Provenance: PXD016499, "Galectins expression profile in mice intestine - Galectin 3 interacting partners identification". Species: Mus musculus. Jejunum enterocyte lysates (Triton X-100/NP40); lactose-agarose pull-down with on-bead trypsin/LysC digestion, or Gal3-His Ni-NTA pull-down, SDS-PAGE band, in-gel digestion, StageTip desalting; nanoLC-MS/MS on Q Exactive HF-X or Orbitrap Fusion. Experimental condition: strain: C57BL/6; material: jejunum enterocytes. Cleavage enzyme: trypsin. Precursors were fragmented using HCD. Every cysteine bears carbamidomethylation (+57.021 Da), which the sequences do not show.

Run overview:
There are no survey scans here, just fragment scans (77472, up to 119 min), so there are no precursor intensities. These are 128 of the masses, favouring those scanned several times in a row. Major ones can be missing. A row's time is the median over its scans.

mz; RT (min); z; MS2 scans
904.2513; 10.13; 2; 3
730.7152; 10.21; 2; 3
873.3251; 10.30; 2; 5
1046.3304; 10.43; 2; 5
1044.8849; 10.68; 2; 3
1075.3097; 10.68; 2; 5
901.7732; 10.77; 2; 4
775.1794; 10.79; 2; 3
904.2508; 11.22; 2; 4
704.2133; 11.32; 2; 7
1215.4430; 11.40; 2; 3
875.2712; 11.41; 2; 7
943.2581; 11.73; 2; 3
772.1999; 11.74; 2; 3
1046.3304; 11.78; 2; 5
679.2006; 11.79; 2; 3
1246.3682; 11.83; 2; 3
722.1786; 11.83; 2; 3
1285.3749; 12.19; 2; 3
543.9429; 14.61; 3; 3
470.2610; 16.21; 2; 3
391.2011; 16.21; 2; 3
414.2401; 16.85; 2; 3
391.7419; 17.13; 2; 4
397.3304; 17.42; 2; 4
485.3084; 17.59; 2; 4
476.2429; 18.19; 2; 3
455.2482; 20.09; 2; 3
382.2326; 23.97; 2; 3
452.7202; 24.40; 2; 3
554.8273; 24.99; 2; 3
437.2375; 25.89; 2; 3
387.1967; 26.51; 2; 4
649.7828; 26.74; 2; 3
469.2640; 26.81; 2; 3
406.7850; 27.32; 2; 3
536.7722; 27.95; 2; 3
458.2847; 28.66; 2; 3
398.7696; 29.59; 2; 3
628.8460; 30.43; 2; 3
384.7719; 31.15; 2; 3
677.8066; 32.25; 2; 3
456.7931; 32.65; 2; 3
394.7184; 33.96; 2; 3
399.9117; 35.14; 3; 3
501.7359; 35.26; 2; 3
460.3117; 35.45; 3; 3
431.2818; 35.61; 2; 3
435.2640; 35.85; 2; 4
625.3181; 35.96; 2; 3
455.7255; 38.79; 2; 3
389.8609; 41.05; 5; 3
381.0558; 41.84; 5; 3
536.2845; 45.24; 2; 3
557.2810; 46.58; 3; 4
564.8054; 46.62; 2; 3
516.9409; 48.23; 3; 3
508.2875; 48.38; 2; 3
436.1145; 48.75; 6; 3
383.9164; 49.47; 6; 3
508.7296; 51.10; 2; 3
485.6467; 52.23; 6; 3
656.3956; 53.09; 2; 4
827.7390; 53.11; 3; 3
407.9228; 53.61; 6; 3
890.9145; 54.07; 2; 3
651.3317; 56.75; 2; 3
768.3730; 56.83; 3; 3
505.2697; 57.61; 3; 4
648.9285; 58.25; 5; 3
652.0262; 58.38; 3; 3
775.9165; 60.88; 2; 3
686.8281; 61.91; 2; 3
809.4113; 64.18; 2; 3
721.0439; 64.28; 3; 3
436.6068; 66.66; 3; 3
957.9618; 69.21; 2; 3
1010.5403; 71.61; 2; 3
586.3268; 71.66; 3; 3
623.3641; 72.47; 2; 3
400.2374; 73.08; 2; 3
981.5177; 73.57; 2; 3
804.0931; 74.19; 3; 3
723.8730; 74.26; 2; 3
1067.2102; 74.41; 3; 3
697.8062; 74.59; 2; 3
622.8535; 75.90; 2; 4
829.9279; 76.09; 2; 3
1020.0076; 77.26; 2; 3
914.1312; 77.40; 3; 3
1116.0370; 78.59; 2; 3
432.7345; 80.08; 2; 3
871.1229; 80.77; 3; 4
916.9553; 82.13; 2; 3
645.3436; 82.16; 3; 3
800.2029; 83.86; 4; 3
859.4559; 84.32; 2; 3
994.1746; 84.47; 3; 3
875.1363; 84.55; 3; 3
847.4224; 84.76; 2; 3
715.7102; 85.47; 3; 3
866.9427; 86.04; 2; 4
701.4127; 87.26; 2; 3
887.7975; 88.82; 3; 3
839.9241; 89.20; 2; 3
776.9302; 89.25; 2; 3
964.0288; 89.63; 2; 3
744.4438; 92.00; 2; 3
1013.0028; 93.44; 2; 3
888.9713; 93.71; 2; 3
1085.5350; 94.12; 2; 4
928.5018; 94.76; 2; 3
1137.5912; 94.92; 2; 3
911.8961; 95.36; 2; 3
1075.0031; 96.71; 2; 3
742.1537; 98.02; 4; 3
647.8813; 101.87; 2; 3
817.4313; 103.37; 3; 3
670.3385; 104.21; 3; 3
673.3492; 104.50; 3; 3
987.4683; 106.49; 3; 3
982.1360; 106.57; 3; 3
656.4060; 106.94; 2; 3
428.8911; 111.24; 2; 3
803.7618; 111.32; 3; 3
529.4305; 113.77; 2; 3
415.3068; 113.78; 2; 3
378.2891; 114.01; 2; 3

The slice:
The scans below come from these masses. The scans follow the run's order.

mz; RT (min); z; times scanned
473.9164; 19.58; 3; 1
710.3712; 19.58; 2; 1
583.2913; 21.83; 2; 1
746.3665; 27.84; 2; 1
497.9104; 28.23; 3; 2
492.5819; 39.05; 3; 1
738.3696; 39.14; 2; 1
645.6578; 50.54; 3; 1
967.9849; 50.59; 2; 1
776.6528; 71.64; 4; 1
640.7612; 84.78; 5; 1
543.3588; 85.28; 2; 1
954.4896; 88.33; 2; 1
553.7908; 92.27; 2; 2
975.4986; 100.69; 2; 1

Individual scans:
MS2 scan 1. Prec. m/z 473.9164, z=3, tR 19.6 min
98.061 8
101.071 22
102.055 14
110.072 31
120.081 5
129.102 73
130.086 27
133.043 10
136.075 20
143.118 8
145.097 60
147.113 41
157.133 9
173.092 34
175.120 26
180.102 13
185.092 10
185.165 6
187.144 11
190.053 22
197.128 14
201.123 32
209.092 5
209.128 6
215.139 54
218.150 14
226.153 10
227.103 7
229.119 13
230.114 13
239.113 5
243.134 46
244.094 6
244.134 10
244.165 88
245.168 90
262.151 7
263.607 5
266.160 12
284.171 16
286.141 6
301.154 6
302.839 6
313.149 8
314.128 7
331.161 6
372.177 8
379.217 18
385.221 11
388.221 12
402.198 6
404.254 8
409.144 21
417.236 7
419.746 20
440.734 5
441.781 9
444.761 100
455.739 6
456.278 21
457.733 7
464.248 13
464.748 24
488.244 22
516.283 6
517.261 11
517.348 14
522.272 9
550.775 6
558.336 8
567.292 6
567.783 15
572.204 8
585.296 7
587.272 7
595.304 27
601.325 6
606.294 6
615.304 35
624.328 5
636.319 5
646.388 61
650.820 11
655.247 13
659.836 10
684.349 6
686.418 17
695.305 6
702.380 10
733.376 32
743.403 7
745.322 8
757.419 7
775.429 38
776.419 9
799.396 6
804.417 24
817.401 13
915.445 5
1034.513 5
Proposed sequence: TAITTQAPNTHHK (near certain, 99%)
Labelled peaks: 147.11 -> y1, 284.17 -> y2, 522.27 -> y4, 636.32 -> y5, 733.38 -> y6, 804.42 -> y7, 517.26 -> y9++, 567.78 -> y10++, 624.33 -> y11++, 173.09 -> b2, 129.10 -> y1-H2O, 130.09 -> y1-NH3, 266.16 -> y2-H2O, 915.45 -> y8-NH3, 457.73 -> y8-H2O++, 145.10 -> a2, 101.07 -> immonium Q, 110.07 -> immonium H

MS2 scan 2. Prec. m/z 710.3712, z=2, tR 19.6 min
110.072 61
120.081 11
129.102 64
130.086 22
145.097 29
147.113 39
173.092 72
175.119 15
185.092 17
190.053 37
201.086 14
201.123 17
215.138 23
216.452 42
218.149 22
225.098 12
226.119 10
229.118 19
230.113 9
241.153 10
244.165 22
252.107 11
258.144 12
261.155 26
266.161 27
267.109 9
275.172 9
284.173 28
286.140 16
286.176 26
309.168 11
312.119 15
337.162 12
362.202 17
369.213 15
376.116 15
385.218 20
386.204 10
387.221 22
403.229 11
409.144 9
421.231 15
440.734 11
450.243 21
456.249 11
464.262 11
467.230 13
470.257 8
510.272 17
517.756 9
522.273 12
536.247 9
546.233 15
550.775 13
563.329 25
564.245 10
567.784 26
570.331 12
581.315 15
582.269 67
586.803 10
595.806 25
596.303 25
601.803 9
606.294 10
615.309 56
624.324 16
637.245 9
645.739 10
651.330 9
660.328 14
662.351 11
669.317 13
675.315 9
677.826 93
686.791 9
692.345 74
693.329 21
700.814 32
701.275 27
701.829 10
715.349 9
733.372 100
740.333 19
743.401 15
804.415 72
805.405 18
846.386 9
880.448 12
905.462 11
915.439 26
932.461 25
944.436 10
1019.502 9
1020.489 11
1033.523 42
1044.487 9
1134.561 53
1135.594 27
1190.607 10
The same neutral mass as scan 1, in a different charge state and at about the same time. The peaks in common include that scan's b2, y1, y2, y4, y6, y7, y10++ and y11++.
Proposed sequence: TAITTQAPNTHHK (near certain, 99%)
Labelled peaks: 147.11 -> y1, 284.17 -> y2, 421.23 -> y3, 522.27 -> y4, 733.37 -> y6, 804.42 -> y7, 932.46 -> y8, 1033.52 -> y9, 1134.56 -> y10, 567.78 -> y10++, 624.32 -> y11++, 173.09 -> b2, 286.18 -> b3, 387.22 -> b4, 129.10 -> y1-H2O, 130.09 -> y1-NH3, 266.16 -> y2-H2O, 715.35 -> y6-H2O, 915.44 -> y8-NH3, 651.33 -> y12-NH3++, 369.21 -> b4-H2O, 470.26 -> b5-H2O, 880.45 -> b9-H2O, 145.10 -> a2, 110.07 -> immonium H

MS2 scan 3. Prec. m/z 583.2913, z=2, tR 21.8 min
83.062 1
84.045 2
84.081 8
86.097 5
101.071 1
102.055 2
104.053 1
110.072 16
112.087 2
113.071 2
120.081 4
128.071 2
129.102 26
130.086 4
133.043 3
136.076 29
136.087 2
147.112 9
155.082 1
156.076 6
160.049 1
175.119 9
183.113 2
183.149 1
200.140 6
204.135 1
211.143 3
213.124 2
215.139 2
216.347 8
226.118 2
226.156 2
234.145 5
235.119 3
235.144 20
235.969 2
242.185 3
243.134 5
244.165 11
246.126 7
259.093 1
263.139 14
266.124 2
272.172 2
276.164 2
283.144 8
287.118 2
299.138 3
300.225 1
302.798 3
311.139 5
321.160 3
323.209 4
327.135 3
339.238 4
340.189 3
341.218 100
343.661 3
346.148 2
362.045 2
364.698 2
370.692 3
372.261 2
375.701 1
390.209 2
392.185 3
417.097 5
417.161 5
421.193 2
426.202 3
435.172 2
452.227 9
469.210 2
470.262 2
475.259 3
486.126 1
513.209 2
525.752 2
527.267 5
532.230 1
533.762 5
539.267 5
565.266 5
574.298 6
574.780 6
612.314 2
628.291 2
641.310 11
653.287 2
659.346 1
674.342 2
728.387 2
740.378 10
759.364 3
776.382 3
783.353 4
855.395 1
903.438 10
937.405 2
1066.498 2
Proposed sequence: VYYVNHNTR (near certain, 99%)
Labelled peaks: 175.12 -> y1, 276.16 -> y2, 390.21 -> y3, 527.27 -> y4, 641.31 -> y5, 321.16 -> y5++, 740.38 -> y6, 370.69 -> y6++, 903.44 -> y7, 452.23 -> y7++, 1066.50 -> y8, 533.76 -> y8++, 263.14 -> b2, 426.20 -> b3, 776.38 -> b6, 235.14 -> a2, 574.78 -> parent-NH3++, 110.07 -> immonium H, 112.09 -> immonium R-NH3, 136.08 -> immonium Y

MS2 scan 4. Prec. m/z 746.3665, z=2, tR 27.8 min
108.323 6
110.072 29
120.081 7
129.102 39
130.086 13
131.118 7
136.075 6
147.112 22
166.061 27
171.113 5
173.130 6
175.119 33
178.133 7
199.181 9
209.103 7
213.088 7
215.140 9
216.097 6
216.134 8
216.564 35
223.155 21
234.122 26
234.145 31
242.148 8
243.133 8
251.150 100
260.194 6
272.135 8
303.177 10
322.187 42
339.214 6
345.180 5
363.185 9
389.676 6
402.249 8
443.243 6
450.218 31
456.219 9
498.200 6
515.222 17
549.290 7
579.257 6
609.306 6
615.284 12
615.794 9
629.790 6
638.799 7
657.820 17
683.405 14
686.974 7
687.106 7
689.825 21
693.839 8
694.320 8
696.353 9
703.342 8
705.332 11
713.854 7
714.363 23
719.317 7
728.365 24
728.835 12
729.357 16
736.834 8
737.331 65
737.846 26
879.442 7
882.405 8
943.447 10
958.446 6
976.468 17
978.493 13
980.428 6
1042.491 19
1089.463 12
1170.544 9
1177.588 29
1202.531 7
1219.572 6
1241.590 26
Proposed sequence: LHAQM[+15.9949]QAFVSESK (near certain, 99%)
Labelled peaks: 147.11 -> y1, 234.15 -> y2, 363.19 -> y3, 450.22 -> y4, 549.29 -> y5, 696.35 -> y6, 1042.49 -> y9, 1170.54 -> y10, 1241.59 -> y11, 689.83 -> y12++, 251.15 -> b2, 322.19 -> b3, 943.45 -> b8, 629.79 -> b11++, 129.10 -> y1-H2O, 130.09 -> y1-NH3, 216.13 -> y2-H2O, 345.18 -> y3-H2O, 978.49 -> y9-CH4SO, 1177.59 -> y11-CH4SO, 657.82 -> y12-CH4SO++, 879.44 -> b8-CH4SO, 223.16 -> a2, 714.36 -> parent-CH4SO++, 737.85 -> parent-NH3++, 110.07 -> immonium H, 120.08 -> immonium F

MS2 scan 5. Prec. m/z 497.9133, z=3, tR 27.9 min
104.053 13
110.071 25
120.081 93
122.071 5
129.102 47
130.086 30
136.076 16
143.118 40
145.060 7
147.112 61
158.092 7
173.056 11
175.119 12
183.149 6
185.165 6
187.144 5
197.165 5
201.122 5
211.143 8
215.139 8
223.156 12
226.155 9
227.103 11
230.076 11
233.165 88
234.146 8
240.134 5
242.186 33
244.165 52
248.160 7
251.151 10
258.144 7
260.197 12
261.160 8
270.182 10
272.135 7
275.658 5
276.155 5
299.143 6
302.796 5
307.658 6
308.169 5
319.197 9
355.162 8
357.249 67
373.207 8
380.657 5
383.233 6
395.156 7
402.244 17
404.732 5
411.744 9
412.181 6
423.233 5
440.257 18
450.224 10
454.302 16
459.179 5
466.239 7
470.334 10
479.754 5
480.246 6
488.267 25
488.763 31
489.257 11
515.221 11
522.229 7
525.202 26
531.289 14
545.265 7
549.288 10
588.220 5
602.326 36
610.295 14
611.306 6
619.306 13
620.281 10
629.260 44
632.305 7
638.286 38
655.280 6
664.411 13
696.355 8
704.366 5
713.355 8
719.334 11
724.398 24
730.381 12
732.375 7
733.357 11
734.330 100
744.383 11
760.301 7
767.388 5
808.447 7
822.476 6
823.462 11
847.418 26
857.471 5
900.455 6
The same neutral mass as scan 4, at another charge and at about the same time. Shared peaks include scan 4's b2, y1, y2, y4, y5 and y6.
Proposed sequence: LHAQM[+15.9949]QAFVSESK (near certain, 99%)
Labelled peaks: 147.11 -> y1, 234.15 -> y2, 450.22 -> y4, 549.29 -> y5, 696.36 -> y6, 767.39 -> y7, 251.15 -> b2, 299.14 -> b5++, 129.10 -> y1-H2O, 130.09 -> y1-NH3, 732.38 -> b7-CH4SO, 223.16 -> a2, 104.05 -> immonium M, 110.07 -> immonium H, 120.08 -> immonium F

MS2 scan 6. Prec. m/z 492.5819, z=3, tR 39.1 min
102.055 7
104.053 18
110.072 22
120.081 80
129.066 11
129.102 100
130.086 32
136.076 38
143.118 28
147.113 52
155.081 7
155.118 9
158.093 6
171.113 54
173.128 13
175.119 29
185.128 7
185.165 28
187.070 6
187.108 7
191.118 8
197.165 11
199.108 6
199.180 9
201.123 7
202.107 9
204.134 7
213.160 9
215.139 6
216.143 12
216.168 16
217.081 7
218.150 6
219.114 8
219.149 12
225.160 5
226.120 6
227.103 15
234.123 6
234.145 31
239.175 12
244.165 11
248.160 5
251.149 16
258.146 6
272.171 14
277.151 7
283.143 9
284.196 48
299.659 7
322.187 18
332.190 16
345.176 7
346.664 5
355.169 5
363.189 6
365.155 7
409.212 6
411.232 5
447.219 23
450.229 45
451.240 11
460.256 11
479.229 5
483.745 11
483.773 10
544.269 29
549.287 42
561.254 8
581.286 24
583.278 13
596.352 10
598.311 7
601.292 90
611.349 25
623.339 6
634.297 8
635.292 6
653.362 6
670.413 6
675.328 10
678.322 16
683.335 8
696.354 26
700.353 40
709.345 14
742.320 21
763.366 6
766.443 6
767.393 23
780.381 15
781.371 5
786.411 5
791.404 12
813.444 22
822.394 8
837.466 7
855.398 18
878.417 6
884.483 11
Against scan 5, the neutral mass is about 15.99 Da lighter. Recurring here: that scan's b2, y1, y2, y5, y6 and y7.
Proposed sequence: LHAQMQAFVSESK (near certain, 99%)
Labelled peaks: 147.11 -> y1, 234.15 -> y2, 363.19 -> y3, 549.29 -> y5, 696.35 -> y6, 767.39 -> y7, 251.15 -> b2, 322.19 -> b3, 581.29 -> b5, 709.35 -> b6, 780.38 -> b7, 129.10 -> y1-H2O, 130.09 -> y1-NH3, 345.18 -> y3-H2O, 878.42 -> y8-NH3, 346.66 -> b6-NH3++, 102.06 -> immonium E, 104.05 -> immonium M, 110.07 -> immonium H, 120.08 -> immonium F

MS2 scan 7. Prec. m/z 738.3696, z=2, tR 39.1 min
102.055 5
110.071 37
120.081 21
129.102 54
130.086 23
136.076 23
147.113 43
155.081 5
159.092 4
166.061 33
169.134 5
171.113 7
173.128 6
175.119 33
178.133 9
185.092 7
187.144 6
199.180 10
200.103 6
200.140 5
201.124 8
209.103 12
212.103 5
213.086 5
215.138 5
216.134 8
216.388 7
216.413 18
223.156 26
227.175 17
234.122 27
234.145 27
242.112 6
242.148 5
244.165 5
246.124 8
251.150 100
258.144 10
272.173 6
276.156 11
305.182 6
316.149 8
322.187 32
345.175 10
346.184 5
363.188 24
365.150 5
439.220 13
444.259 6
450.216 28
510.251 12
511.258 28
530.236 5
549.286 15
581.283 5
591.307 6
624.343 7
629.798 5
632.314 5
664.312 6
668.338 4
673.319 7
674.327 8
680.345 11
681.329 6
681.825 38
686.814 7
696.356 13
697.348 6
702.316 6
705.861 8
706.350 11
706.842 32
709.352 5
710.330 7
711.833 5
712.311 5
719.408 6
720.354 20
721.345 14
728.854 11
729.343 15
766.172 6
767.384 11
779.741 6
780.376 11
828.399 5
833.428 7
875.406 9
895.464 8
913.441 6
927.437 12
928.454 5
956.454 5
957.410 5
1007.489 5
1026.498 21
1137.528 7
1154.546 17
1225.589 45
Same neutral mass as scan 6, in a different charge state and at about the same time. The peaks in common include scan 6's b6, b7, y1, y2, y3, y5, y6 and y7.
Proposed sequence: LHAQMQAFVSESK (near certain, 99%)
Labelled peaks: 147.11 -> y1, 234.15 -> y2, 363.19 -> y3, 450.22 -> y4, 549.29 -> y5, 696.36 -> y6, 767.38 -> y7, 895.46 -> y8, 1026.50 -> y9, 1154.55 -> y10, 1225.59 -> y11, 681.83 -> y12++, 251.15 -> b2, 322.19 -> b3, 581.28 -> b5, 709.35 -> b6, 780.38 -> b7, 927.44 -> b8, 129.10 -> y1-H2O, 130.09 -> y1-NH3, 216.13 -> y2-H2O, 345.18 -> y3-H2O, 439.22 -> y8-H2O++, 1137.53 -> y10-NH3, 673.32 -> y12-NH3++, 223.16 -> a2, 200.10 -> int AQ, 209.10 -> int HA, 316.15 -> int VSE, 102.06 -> immonium E, 110.07 -> immonium H, 120.08 -> immonium F

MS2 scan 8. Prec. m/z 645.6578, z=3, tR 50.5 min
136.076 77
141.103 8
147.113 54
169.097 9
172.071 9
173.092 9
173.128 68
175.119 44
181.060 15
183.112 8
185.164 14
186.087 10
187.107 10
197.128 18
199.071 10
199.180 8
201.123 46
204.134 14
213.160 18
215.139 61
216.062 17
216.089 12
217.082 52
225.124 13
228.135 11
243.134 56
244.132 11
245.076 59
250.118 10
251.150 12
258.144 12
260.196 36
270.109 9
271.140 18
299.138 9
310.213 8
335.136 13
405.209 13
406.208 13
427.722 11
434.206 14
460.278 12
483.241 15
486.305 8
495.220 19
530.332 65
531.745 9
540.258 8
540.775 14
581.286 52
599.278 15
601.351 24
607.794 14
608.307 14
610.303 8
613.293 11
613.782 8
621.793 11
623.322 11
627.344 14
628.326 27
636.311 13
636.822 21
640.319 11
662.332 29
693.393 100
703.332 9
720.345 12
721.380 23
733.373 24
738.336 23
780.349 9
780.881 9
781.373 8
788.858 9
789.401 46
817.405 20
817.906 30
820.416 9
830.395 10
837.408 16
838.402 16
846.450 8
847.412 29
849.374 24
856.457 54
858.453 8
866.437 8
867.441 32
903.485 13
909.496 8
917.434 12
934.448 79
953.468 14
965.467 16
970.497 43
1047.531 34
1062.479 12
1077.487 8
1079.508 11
Proposed sequence: DEIHKDVQNYYGNVLK (near certain, 99%)
Labelled peaks: 147.11 -> y1, 260.20 -> y2, 530.33 -> y5, 693.39 -> y6, 856.46 -> y7, 970.50 -> y8, 789.40 -> y13++, 245.08 -> b2, 495.22 -> b4, 623.32 -> b5, 738.34 -> b6, 837.41 -> b7, 965.47 -> b8, 483.24 -> b8++, 1079.51 -> b9, 540.26 -> b9++, 621.79 -> b10++, 703.33 -> b11++, 788.86 -> b13++, 838.40 -> b14++, 953.47 -> y8-NH3, 780.88 -> y13-NH3++, 720.35 -> b6-H2O, 1062.48 -> b9-NH3, 531.75 -> b9-NH3++, 780.35 -> b13-NH3++, 217.08 -> a2, 271.14 -> int GNV, 335.14 -> int YGN, 434.21 -> int YGNV, 136.08 -> immonium Y

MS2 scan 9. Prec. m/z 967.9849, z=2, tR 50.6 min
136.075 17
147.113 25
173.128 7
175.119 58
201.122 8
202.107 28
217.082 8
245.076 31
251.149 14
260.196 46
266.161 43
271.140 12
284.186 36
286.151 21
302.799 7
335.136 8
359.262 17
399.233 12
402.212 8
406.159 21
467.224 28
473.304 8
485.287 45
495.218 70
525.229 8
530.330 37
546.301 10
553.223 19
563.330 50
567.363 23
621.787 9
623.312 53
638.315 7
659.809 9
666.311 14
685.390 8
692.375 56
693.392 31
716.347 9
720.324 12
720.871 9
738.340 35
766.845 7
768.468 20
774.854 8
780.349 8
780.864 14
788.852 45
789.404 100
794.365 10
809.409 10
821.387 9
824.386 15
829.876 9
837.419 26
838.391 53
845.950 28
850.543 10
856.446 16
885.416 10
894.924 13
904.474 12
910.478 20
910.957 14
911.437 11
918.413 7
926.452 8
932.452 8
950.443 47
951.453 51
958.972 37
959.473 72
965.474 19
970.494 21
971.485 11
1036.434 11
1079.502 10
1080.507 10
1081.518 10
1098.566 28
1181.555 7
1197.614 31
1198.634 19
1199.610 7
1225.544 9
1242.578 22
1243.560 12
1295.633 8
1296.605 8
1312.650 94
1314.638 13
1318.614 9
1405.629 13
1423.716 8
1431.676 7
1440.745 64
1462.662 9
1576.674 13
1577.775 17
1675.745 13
The same neutral mass as scan 8, in a different charge state and at about the same time. Shared peaks include scan 8's b14++, y1, y2, y5, y6, y7, y8 and y13++.
Proposed sequence: DEIHKDVQNYYGNVLK (near certain, 99%)
Labelled peaks: 147.11 -> y1, 260.20 -> y2, 359.26 -> y3, 473.30 -> y4, 530.33 -> y5, 693.39 -> y6, 856.45 -> y7, 970.49 -> y8, 1098.57 -> y9, 1197.61 -> y10, 1312.65 -> y11, 1440.75 -> y12, 720.87 -> y12++, 789.40 -> y13++, 845.95 -> y14++, 910.48 -> y15++, 245.08 -> b2, 495.22 -> b4, 623.31 -> b5, 738.34 -> b6, 837.42 -> b7, 965.47 -> b8, 1079.50 -> b9, 1242.58 -> b10, 621.79 -> b10++, 1405.63 -> b11, 1462.66 -> b12, 1576.67 -> b13, 788.85 -> b13++, 1675.75 -> b14, 838.39 -> b14++, 894.92 -> b15++, 1081.52 -> y9-NH3, 1295.63 -> y11-NH3, 1423.72 -> y12-NH3, 720.32 -> b6-H2O, 1225.54 -> b10-NH3, 780.35 -> b13-NH3++, 829.88 -> b14-NH3++, 217.08 -> a2, 467.22 -> a4, 809.41 -> a7, 958.97 -> parent-H2O++, 959.47 -> parent-NH3++, 251.15 -> int IH, 266.16 -> int HK, 271.14 -> int GNV, 335.14 -> int YGN, 136.08 -> immonium Y, 1080.51 -> b9 M+1

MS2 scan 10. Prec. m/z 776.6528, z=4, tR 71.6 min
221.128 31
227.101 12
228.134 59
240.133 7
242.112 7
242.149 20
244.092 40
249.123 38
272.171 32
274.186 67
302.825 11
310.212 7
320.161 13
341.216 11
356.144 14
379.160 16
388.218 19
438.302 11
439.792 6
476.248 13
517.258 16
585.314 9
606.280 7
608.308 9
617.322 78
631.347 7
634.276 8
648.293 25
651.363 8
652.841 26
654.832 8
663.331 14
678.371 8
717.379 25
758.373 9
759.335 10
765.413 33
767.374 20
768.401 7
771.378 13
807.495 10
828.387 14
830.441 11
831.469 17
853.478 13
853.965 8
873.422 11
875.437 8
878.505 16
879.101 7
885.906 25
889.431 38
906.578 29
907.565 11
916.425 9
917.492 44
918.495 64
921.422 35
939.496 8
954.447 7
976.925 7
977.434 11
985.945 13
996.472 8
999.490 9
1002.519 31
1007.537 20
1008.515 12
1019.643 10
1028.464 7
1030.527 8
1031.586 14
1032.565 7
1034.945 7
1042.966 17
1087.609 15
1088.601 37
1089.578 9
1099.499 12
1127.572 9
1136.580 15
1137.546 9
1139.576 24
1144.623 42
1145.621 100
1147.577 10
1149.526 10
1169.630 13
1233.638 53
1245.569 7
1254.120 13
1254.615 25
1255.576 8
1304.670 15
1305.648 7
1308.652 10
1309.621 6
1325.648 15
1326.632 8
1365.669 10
Proposed sequence: VQLQKPLVLNEADNTDWHLLQGDSDVR (near certain, 99%)
Labelled peaks: 274.19 -> y2, 476.25 -> y4, 648.29 -> y6, 889.43 -> y8, 1002.52 -> y9, 1139.58 -> y10, 1325.65 -> y11, 663.33 -> y11++, 771.38 -> y13++, 828.39 -> y14++, 885.91 -> y15++, 921.42 -> y16++, 985.95 -> y17++, 1042.97 -> y18++, 1099.50 -> y19++, 1254.12 -> y22++, 879.10 -> y23+++, 228.13 -> b2, 341.22 -> b3, 807.50 -> b7, 906.58 -> b8, 1019.64 -> b9, 759.34 -> y7-NH3, 1308.65 -> y11-NH3, 976.93 -> y17-H2O++, 977.43 -> y17-NH3++, 1309.62 -> y23-NH3++, 1305.65 -> b23-H2O++, 310.21 -> int PLV, 1254.62 -> y22++ M+1

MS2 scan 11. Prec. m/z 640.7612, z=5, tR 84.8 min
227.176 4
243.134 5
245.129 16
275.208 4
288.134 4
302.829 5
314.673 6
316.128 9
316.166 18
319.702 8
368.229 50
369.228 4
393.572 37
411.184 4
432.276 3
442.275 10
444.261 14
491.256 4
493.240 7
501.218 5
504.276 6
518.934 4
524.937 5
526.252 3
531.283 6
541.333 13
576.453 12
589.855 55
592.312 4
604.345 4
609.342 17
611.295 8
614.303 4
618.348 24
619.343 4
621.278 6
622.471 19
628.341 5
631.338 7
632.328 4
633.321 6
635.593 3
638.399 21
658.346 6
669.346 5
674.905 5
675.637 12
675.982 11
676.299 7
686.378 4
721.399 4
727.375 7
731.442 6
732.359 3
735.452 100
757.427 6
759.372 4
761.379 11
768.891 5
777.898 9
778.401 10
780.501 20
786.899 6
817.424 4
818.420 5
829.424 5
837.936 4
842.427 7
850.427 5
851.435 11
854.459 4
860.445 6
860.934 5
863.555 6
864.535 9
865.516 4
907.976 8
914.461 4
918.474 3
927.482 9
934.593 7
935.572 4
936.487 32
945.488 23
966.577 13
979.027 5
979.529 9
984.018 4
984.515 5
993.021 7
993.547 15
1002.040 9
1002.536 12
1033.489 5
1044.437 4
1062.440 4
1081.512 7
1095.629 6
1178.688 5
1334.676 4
Proposed sequence: no peptide assigned

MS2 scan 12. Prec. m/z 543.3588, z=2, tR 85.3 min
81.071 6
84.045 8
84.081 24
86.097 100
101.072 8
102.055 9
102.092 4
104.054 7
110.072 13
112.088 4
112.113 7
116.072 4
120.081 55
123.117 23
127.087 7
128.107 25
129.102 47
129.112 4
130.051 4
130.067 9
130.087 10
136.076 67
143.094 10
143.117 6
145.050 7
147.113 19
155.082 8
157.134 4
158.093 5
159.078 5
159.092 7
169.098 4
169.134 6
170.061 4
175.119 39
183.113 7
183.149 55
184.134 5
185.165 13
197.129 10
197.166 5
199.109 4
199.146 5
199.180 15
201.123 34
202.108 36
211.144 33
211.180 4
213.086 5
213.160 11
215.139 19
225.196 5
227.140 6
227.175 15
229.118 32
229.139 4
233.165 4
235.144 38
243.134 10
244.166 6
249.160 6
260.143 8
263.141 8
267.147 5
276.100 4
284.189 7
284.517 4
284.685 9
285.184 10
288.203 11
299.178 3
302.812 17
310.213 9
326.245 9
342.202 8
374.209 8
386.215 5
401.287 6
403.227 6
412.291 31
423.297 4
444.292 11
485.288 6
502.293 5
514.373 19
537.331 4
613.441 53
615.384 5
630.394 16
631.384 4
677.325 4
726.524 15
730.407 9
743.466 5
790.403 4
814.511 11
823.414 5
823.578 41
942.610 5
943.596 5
Proposed sequence: VYPIVLLIR (near certain, 99%)
Labelled peaks: 175.12 -> y1, 288.20 -> y2, 401.29 -> y3, 514.37 -> y4, 613.44 -> y5, 726.52 -> y6, 823.58 -> y7, 412.29 -> y7++, 263.14 -> b2, 158.09 -> y1-NH3, 235.14 -> a2, 310.21 -> int PIV, 326.25 -> int IVL, 374.21 -> int YPI, 423.30 -> int PIVL, 86.10 -> immonium L/I, 112.09 -> immonium R-NH3, 129.11 -> immonium R, 136.08 -> immonium Y

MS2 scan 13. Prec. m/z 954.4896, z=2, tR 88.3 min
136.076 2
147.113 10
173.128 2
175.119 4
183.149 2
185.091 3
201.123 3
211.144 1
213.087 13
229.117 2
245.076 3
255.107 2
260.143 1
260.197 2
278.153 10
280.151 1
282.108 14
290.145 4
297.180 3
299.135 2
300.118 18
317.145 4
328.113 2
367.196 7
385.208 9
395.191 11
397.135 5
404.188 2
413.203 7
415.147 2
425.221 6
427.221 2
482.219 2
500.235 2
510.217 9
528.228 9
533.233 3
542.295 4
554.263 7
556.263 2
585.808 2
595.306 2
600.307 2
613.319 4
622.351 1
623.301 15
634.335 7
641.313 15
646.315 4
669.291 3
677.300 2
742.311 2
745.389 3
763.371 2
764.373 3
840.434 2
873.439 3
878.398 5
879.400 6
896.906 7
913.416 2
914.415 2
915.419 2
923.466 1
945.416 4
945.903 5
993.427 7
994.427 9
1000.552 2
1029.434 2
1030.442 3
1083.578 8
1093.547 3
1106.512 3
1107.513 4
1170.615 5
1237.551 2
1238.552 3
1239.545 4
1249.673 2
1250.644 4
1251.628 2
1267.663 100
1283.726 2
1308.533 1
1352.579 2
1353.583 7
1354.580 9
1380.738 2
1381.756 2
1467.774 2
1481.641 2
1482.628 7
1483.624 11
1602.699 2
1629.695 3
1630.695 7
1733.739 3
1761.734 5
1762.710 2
Proposed sequence: LDPDSIPSPIQVIENDR (near certain, 99%)
Labelled peaks: 175.12 -> y1, 290.15 -> y2, 404.19 -> y3, 533.23 -> y4, 646.32 -> y5, 745.39 -> y6, 873.44 -> y7, 1083.58 -> y9, 542.30 -> y9++, 1170.62 -> y10, 585.81 -> y10++, 1267.66 -> y11, 634.34 -> y11++, 1380.74 -> y12, 1467.77 -> y13, 840.43 -> y15++, 229.12 -> b2, 528.23 -> b5, 641.31 -> b6, 1250.64 -> y11-NH3, 510.22 -> b5-H2O, 623.30 -> b6-H2O, 201.12 -> a2, 500.24 -> a5, 613.32 -> a6, 183.15 -> int IP-CO, 185.09 -> int PS, 211.14 -> int IP, 213.09 -> int DP, 282.11 -> int PDS-H2O, 300.12 -> int PDS, 328.11 -> int DPD, 385.21 -> int SIPS, 413.20 -> int PDSI, 415.15 -> int DPDS, 622.35 -> int PSPIQV
Probable second peptide in the scan: DRSQLYDDLMDEFMK/2 at m/z 953.42, with 147.11 -> y1, 278.15 -> y2, 425.22 -> y3, 554.26 -> y4, 600.31 -> b5, 669.29 -> y5, 763.37 -> b6, 878.40 -> b7, 913.42 -> y7, 993.43 -> b8, 1106.51 -> b9, 1237.55 -> b10, 1352.58 -> b11

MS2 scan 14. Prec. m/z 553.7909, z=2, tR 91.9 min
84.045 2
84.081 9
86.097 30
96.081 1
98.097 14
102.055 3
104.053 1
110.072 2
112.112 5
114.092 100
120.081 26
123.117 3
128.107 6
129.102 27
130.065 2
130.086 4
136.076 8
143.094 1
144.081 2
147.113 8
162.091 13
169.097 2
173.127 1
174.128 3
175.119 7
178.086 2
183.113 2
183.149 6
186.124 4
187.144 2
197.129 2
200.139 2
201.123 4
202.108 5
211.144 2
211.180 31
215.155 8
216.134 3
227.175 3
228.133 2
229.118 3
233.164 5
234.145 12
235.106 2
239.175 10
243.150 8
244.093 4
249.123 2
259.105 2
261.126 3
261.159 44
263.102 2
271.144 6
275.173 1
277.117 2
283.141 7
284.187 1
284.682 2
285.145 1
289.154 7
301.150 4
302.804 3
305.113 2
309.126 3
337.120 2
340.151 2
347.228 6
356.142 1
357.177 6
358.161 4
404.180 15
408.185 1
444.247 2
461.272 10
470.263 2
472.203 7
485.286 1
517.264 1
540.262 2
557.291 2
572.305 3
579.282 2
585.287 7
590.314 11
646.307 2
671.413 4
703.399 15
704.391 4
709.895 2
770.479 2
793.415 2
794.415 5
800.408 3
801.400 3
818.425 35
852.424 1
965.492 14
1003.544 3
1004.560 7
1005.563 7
Proposed sequence: [+42.0106]-VFDLENLSK (likely, 80%); something else (long shot, 20%)
Labelled peaks: 147.11 -> y1, 234.15 -> y2, 347.23 -> y3, 461.27 -> y4, 590.31 -> y5, 703.40 -> y6, 818.43 -> y7, 965.49 -> y8, 289.15 -> b2, 404.18 -> b3, 517.26 -> b4, 646.31 -> b5, 129.10 -> y1-H2O, 130.09 -> y1-NH3, 216.13 -> y2-H2O, 444.25 -> y4-NH3, 572.31 -> y5-H2O, 800.41 -> y7-H2O, 801.40 -> y7-NH3, 271.14 -> b2-H2O, 114.09 -> a1, 261.16 -> a2, 173.13 -> int LS-CO, 183.11 -> int LS-H2O, 200.14 -> int NL-CO, 201.12 -> int LS, 228.13 -> int NL, 229.12 -> int DL, 235.11 -> int FD-CO, 244.09 -> int EN, 263.10 -> int FD, 340.15 -> int DLE-H2O, 357.18 -> int LEN, 358.16 -> int DLE, 470.26 -> int LENL, 472.20 -> int DLEN, 84.05 -> immonium E-H2O, 84.08 -> immonium K-NH3, 86.10 -> immonium L/I, 102.06 -> immonium E, 120.08 -> immonium F

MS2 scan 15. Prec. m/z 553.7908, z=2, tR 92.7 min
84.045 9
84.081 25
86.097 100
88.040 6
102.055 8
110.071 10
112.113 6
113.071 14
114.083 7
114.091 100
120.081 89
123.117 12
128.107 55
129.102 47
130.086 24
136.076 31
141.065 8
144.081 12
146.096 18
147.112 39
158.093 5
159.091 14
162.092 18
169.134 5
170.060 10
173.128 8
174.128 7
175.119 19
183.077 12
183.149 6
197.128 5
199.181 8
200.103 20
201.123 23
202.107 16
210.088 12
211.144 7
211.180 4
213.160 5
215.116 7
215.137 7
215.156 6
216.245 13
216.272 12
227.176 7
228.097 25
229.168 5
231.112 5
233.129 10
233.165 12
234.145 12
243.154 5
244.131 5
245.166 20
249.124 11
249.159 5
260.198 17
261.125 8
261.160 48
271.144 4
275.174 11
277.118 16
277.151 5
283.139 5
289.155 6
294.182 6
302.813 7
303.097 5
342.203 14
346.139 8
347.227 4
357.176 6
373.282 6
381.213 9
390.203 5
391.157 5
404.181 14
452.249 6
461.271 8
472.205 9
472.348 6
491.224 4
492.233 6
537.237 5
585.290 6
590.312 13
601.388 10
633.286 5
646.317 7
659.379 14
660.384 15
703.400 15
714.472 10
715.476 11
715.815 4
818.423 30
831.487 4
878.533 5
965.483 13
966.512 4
Proposed sequence: [+42.0106]-VFDLENLSK (very likely, 90%)
Labelled peaks: 147.11 -> y1, 234.15 -> y2, 347.23 -> y3, 461.27 -> y4, 590.31 -> y5, 703.40 -> y6, 818.42 -> y7, 965.48 -> y8, 289.16 -> b2, 404.18 -> b3, 646.32 -> b5, 129.10 -> y1-H2O, 130.09 -> y1-NH3, 271.14 -> b2-H2O, 114.09 -> a1, 261.16 -> a2, 357.18 -> int LEN, 472.21 -> int DLEN, 84.05 -> immonium E-H2O, 84.08 -> immonium K-NH3, 86.10 -> immonium L/I, 88.04 -> immonium D, 102.06 -> immonium E, 120.08 -> immonium F

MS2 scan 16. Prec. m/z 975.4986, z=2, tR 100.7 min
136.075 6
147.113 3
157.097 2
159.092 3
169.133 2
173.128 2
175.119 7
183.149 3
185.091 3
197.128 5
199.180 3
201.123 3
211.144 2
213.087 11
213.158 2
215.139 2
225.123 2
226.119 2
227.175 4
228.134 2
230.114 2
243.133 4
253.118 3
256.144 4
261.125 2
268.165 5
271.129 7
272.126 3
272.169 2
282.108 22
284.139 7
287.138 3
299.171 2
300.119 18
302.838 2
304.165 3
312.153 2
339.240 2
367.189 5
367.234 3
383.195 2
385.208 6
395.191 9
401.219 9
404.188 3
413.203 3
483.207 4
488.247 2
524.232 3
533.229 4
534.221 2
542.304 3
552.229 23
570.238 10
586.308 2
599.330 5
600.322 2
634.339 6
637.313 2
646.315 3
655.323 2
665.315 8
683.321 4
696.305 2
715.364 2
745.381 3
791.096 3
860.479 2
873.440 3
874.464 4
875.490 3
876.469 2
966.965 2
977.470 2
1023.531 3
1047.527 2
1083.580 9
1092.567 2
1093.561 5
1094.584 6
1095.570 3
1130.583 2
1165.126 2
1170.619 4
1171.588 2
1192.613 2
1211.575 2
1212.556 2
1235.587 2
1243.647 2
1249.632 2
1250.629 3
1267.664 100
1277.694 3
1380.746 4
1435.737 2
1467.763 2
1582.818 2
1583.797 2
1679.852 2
Compared with scan 13, this peptide measures about 42.02 Da heavier. Recurring here: scan 13's y6, y7, y9, y10, y11, y11++, y12 and y13. Shifted by that mass: scan 13's b2 to 271.13, b5 to 570.24, b6 to 683.32.
Proposed sequence: [+42.0106]-LDPDSIPSPIQVIENDR (very likely, 85%); something else (long shot, 15%)
Labelled peaks: 175.12 -> y1, 404.19 -> y3, 533.23 -> y4, 646.32 -> y5, 745.38 -> y6, 873.44 -> y7, 1083.58 -> y9, 1170.62 -> y10, 1267.66 -> y11, 634.34 -> y11++, 1380.75 -> y12, 1467.76 -> y13, 1582.82 -> y14, 1679.85 -> y15, 271.13 -> b2, 483.21 -> b4, 570.24 -> b5, 683.32 -> b6, 1249.63 -> y11-H2O, 1250.63 -> y11-NH3, 253.12 -> b2-H2O, 552.23 -> b5-H2O, 665.32 -> b6-H2O, 243.13 -> a2, 966.97 -> parent-NH3++, 157.10 -> int PS-CO, 173.13 -> int SI-CO, 183.15 -> int IP-CO, 185.09 -> int PS, 201.12 -> int SI, 211.14 -> int IP, 213.09 -> int DP, 213.16 -> int VI, 228.13 -> int QV, 282.11 -> int PDS-H2O, 300.12 -> int PDS, 385.21 -> int SIPS, 413.20 -> int PDSI

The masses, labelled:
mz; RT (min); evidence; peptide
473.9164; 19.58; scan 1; TAITTQAPNTHHK
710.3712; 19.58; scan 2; TAITTQAPNTHHK
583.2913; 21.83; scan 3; VYYVNHNTR
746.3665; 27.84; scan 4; LHAQM[+15.9949]QAFVSESK
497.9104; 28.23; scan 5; LHAQM[+15.9949]QAFVSESK
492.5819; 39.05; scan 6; LHAQMQAFVSESK
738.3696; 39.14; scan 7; LHAQMQAFVSESK
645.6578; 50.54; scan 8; DEIHKDVQNYYGNVLK
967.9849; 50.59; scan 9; DEIHKDVQNYYGNVLK
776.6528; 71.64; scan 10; VQLQKPLVLNEADNTDWHLLQGDSDVR
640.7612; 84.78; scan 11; not assigned
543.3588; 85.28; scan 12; VYPIVLLIR
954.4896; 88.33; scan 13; LDPDSIPSPIQVIENDR
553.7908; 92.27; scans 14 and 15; [+42.0106]-VFDLENLSK
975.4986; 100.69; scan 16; [+42.0106]-LDPDSIPSPIQVIENDR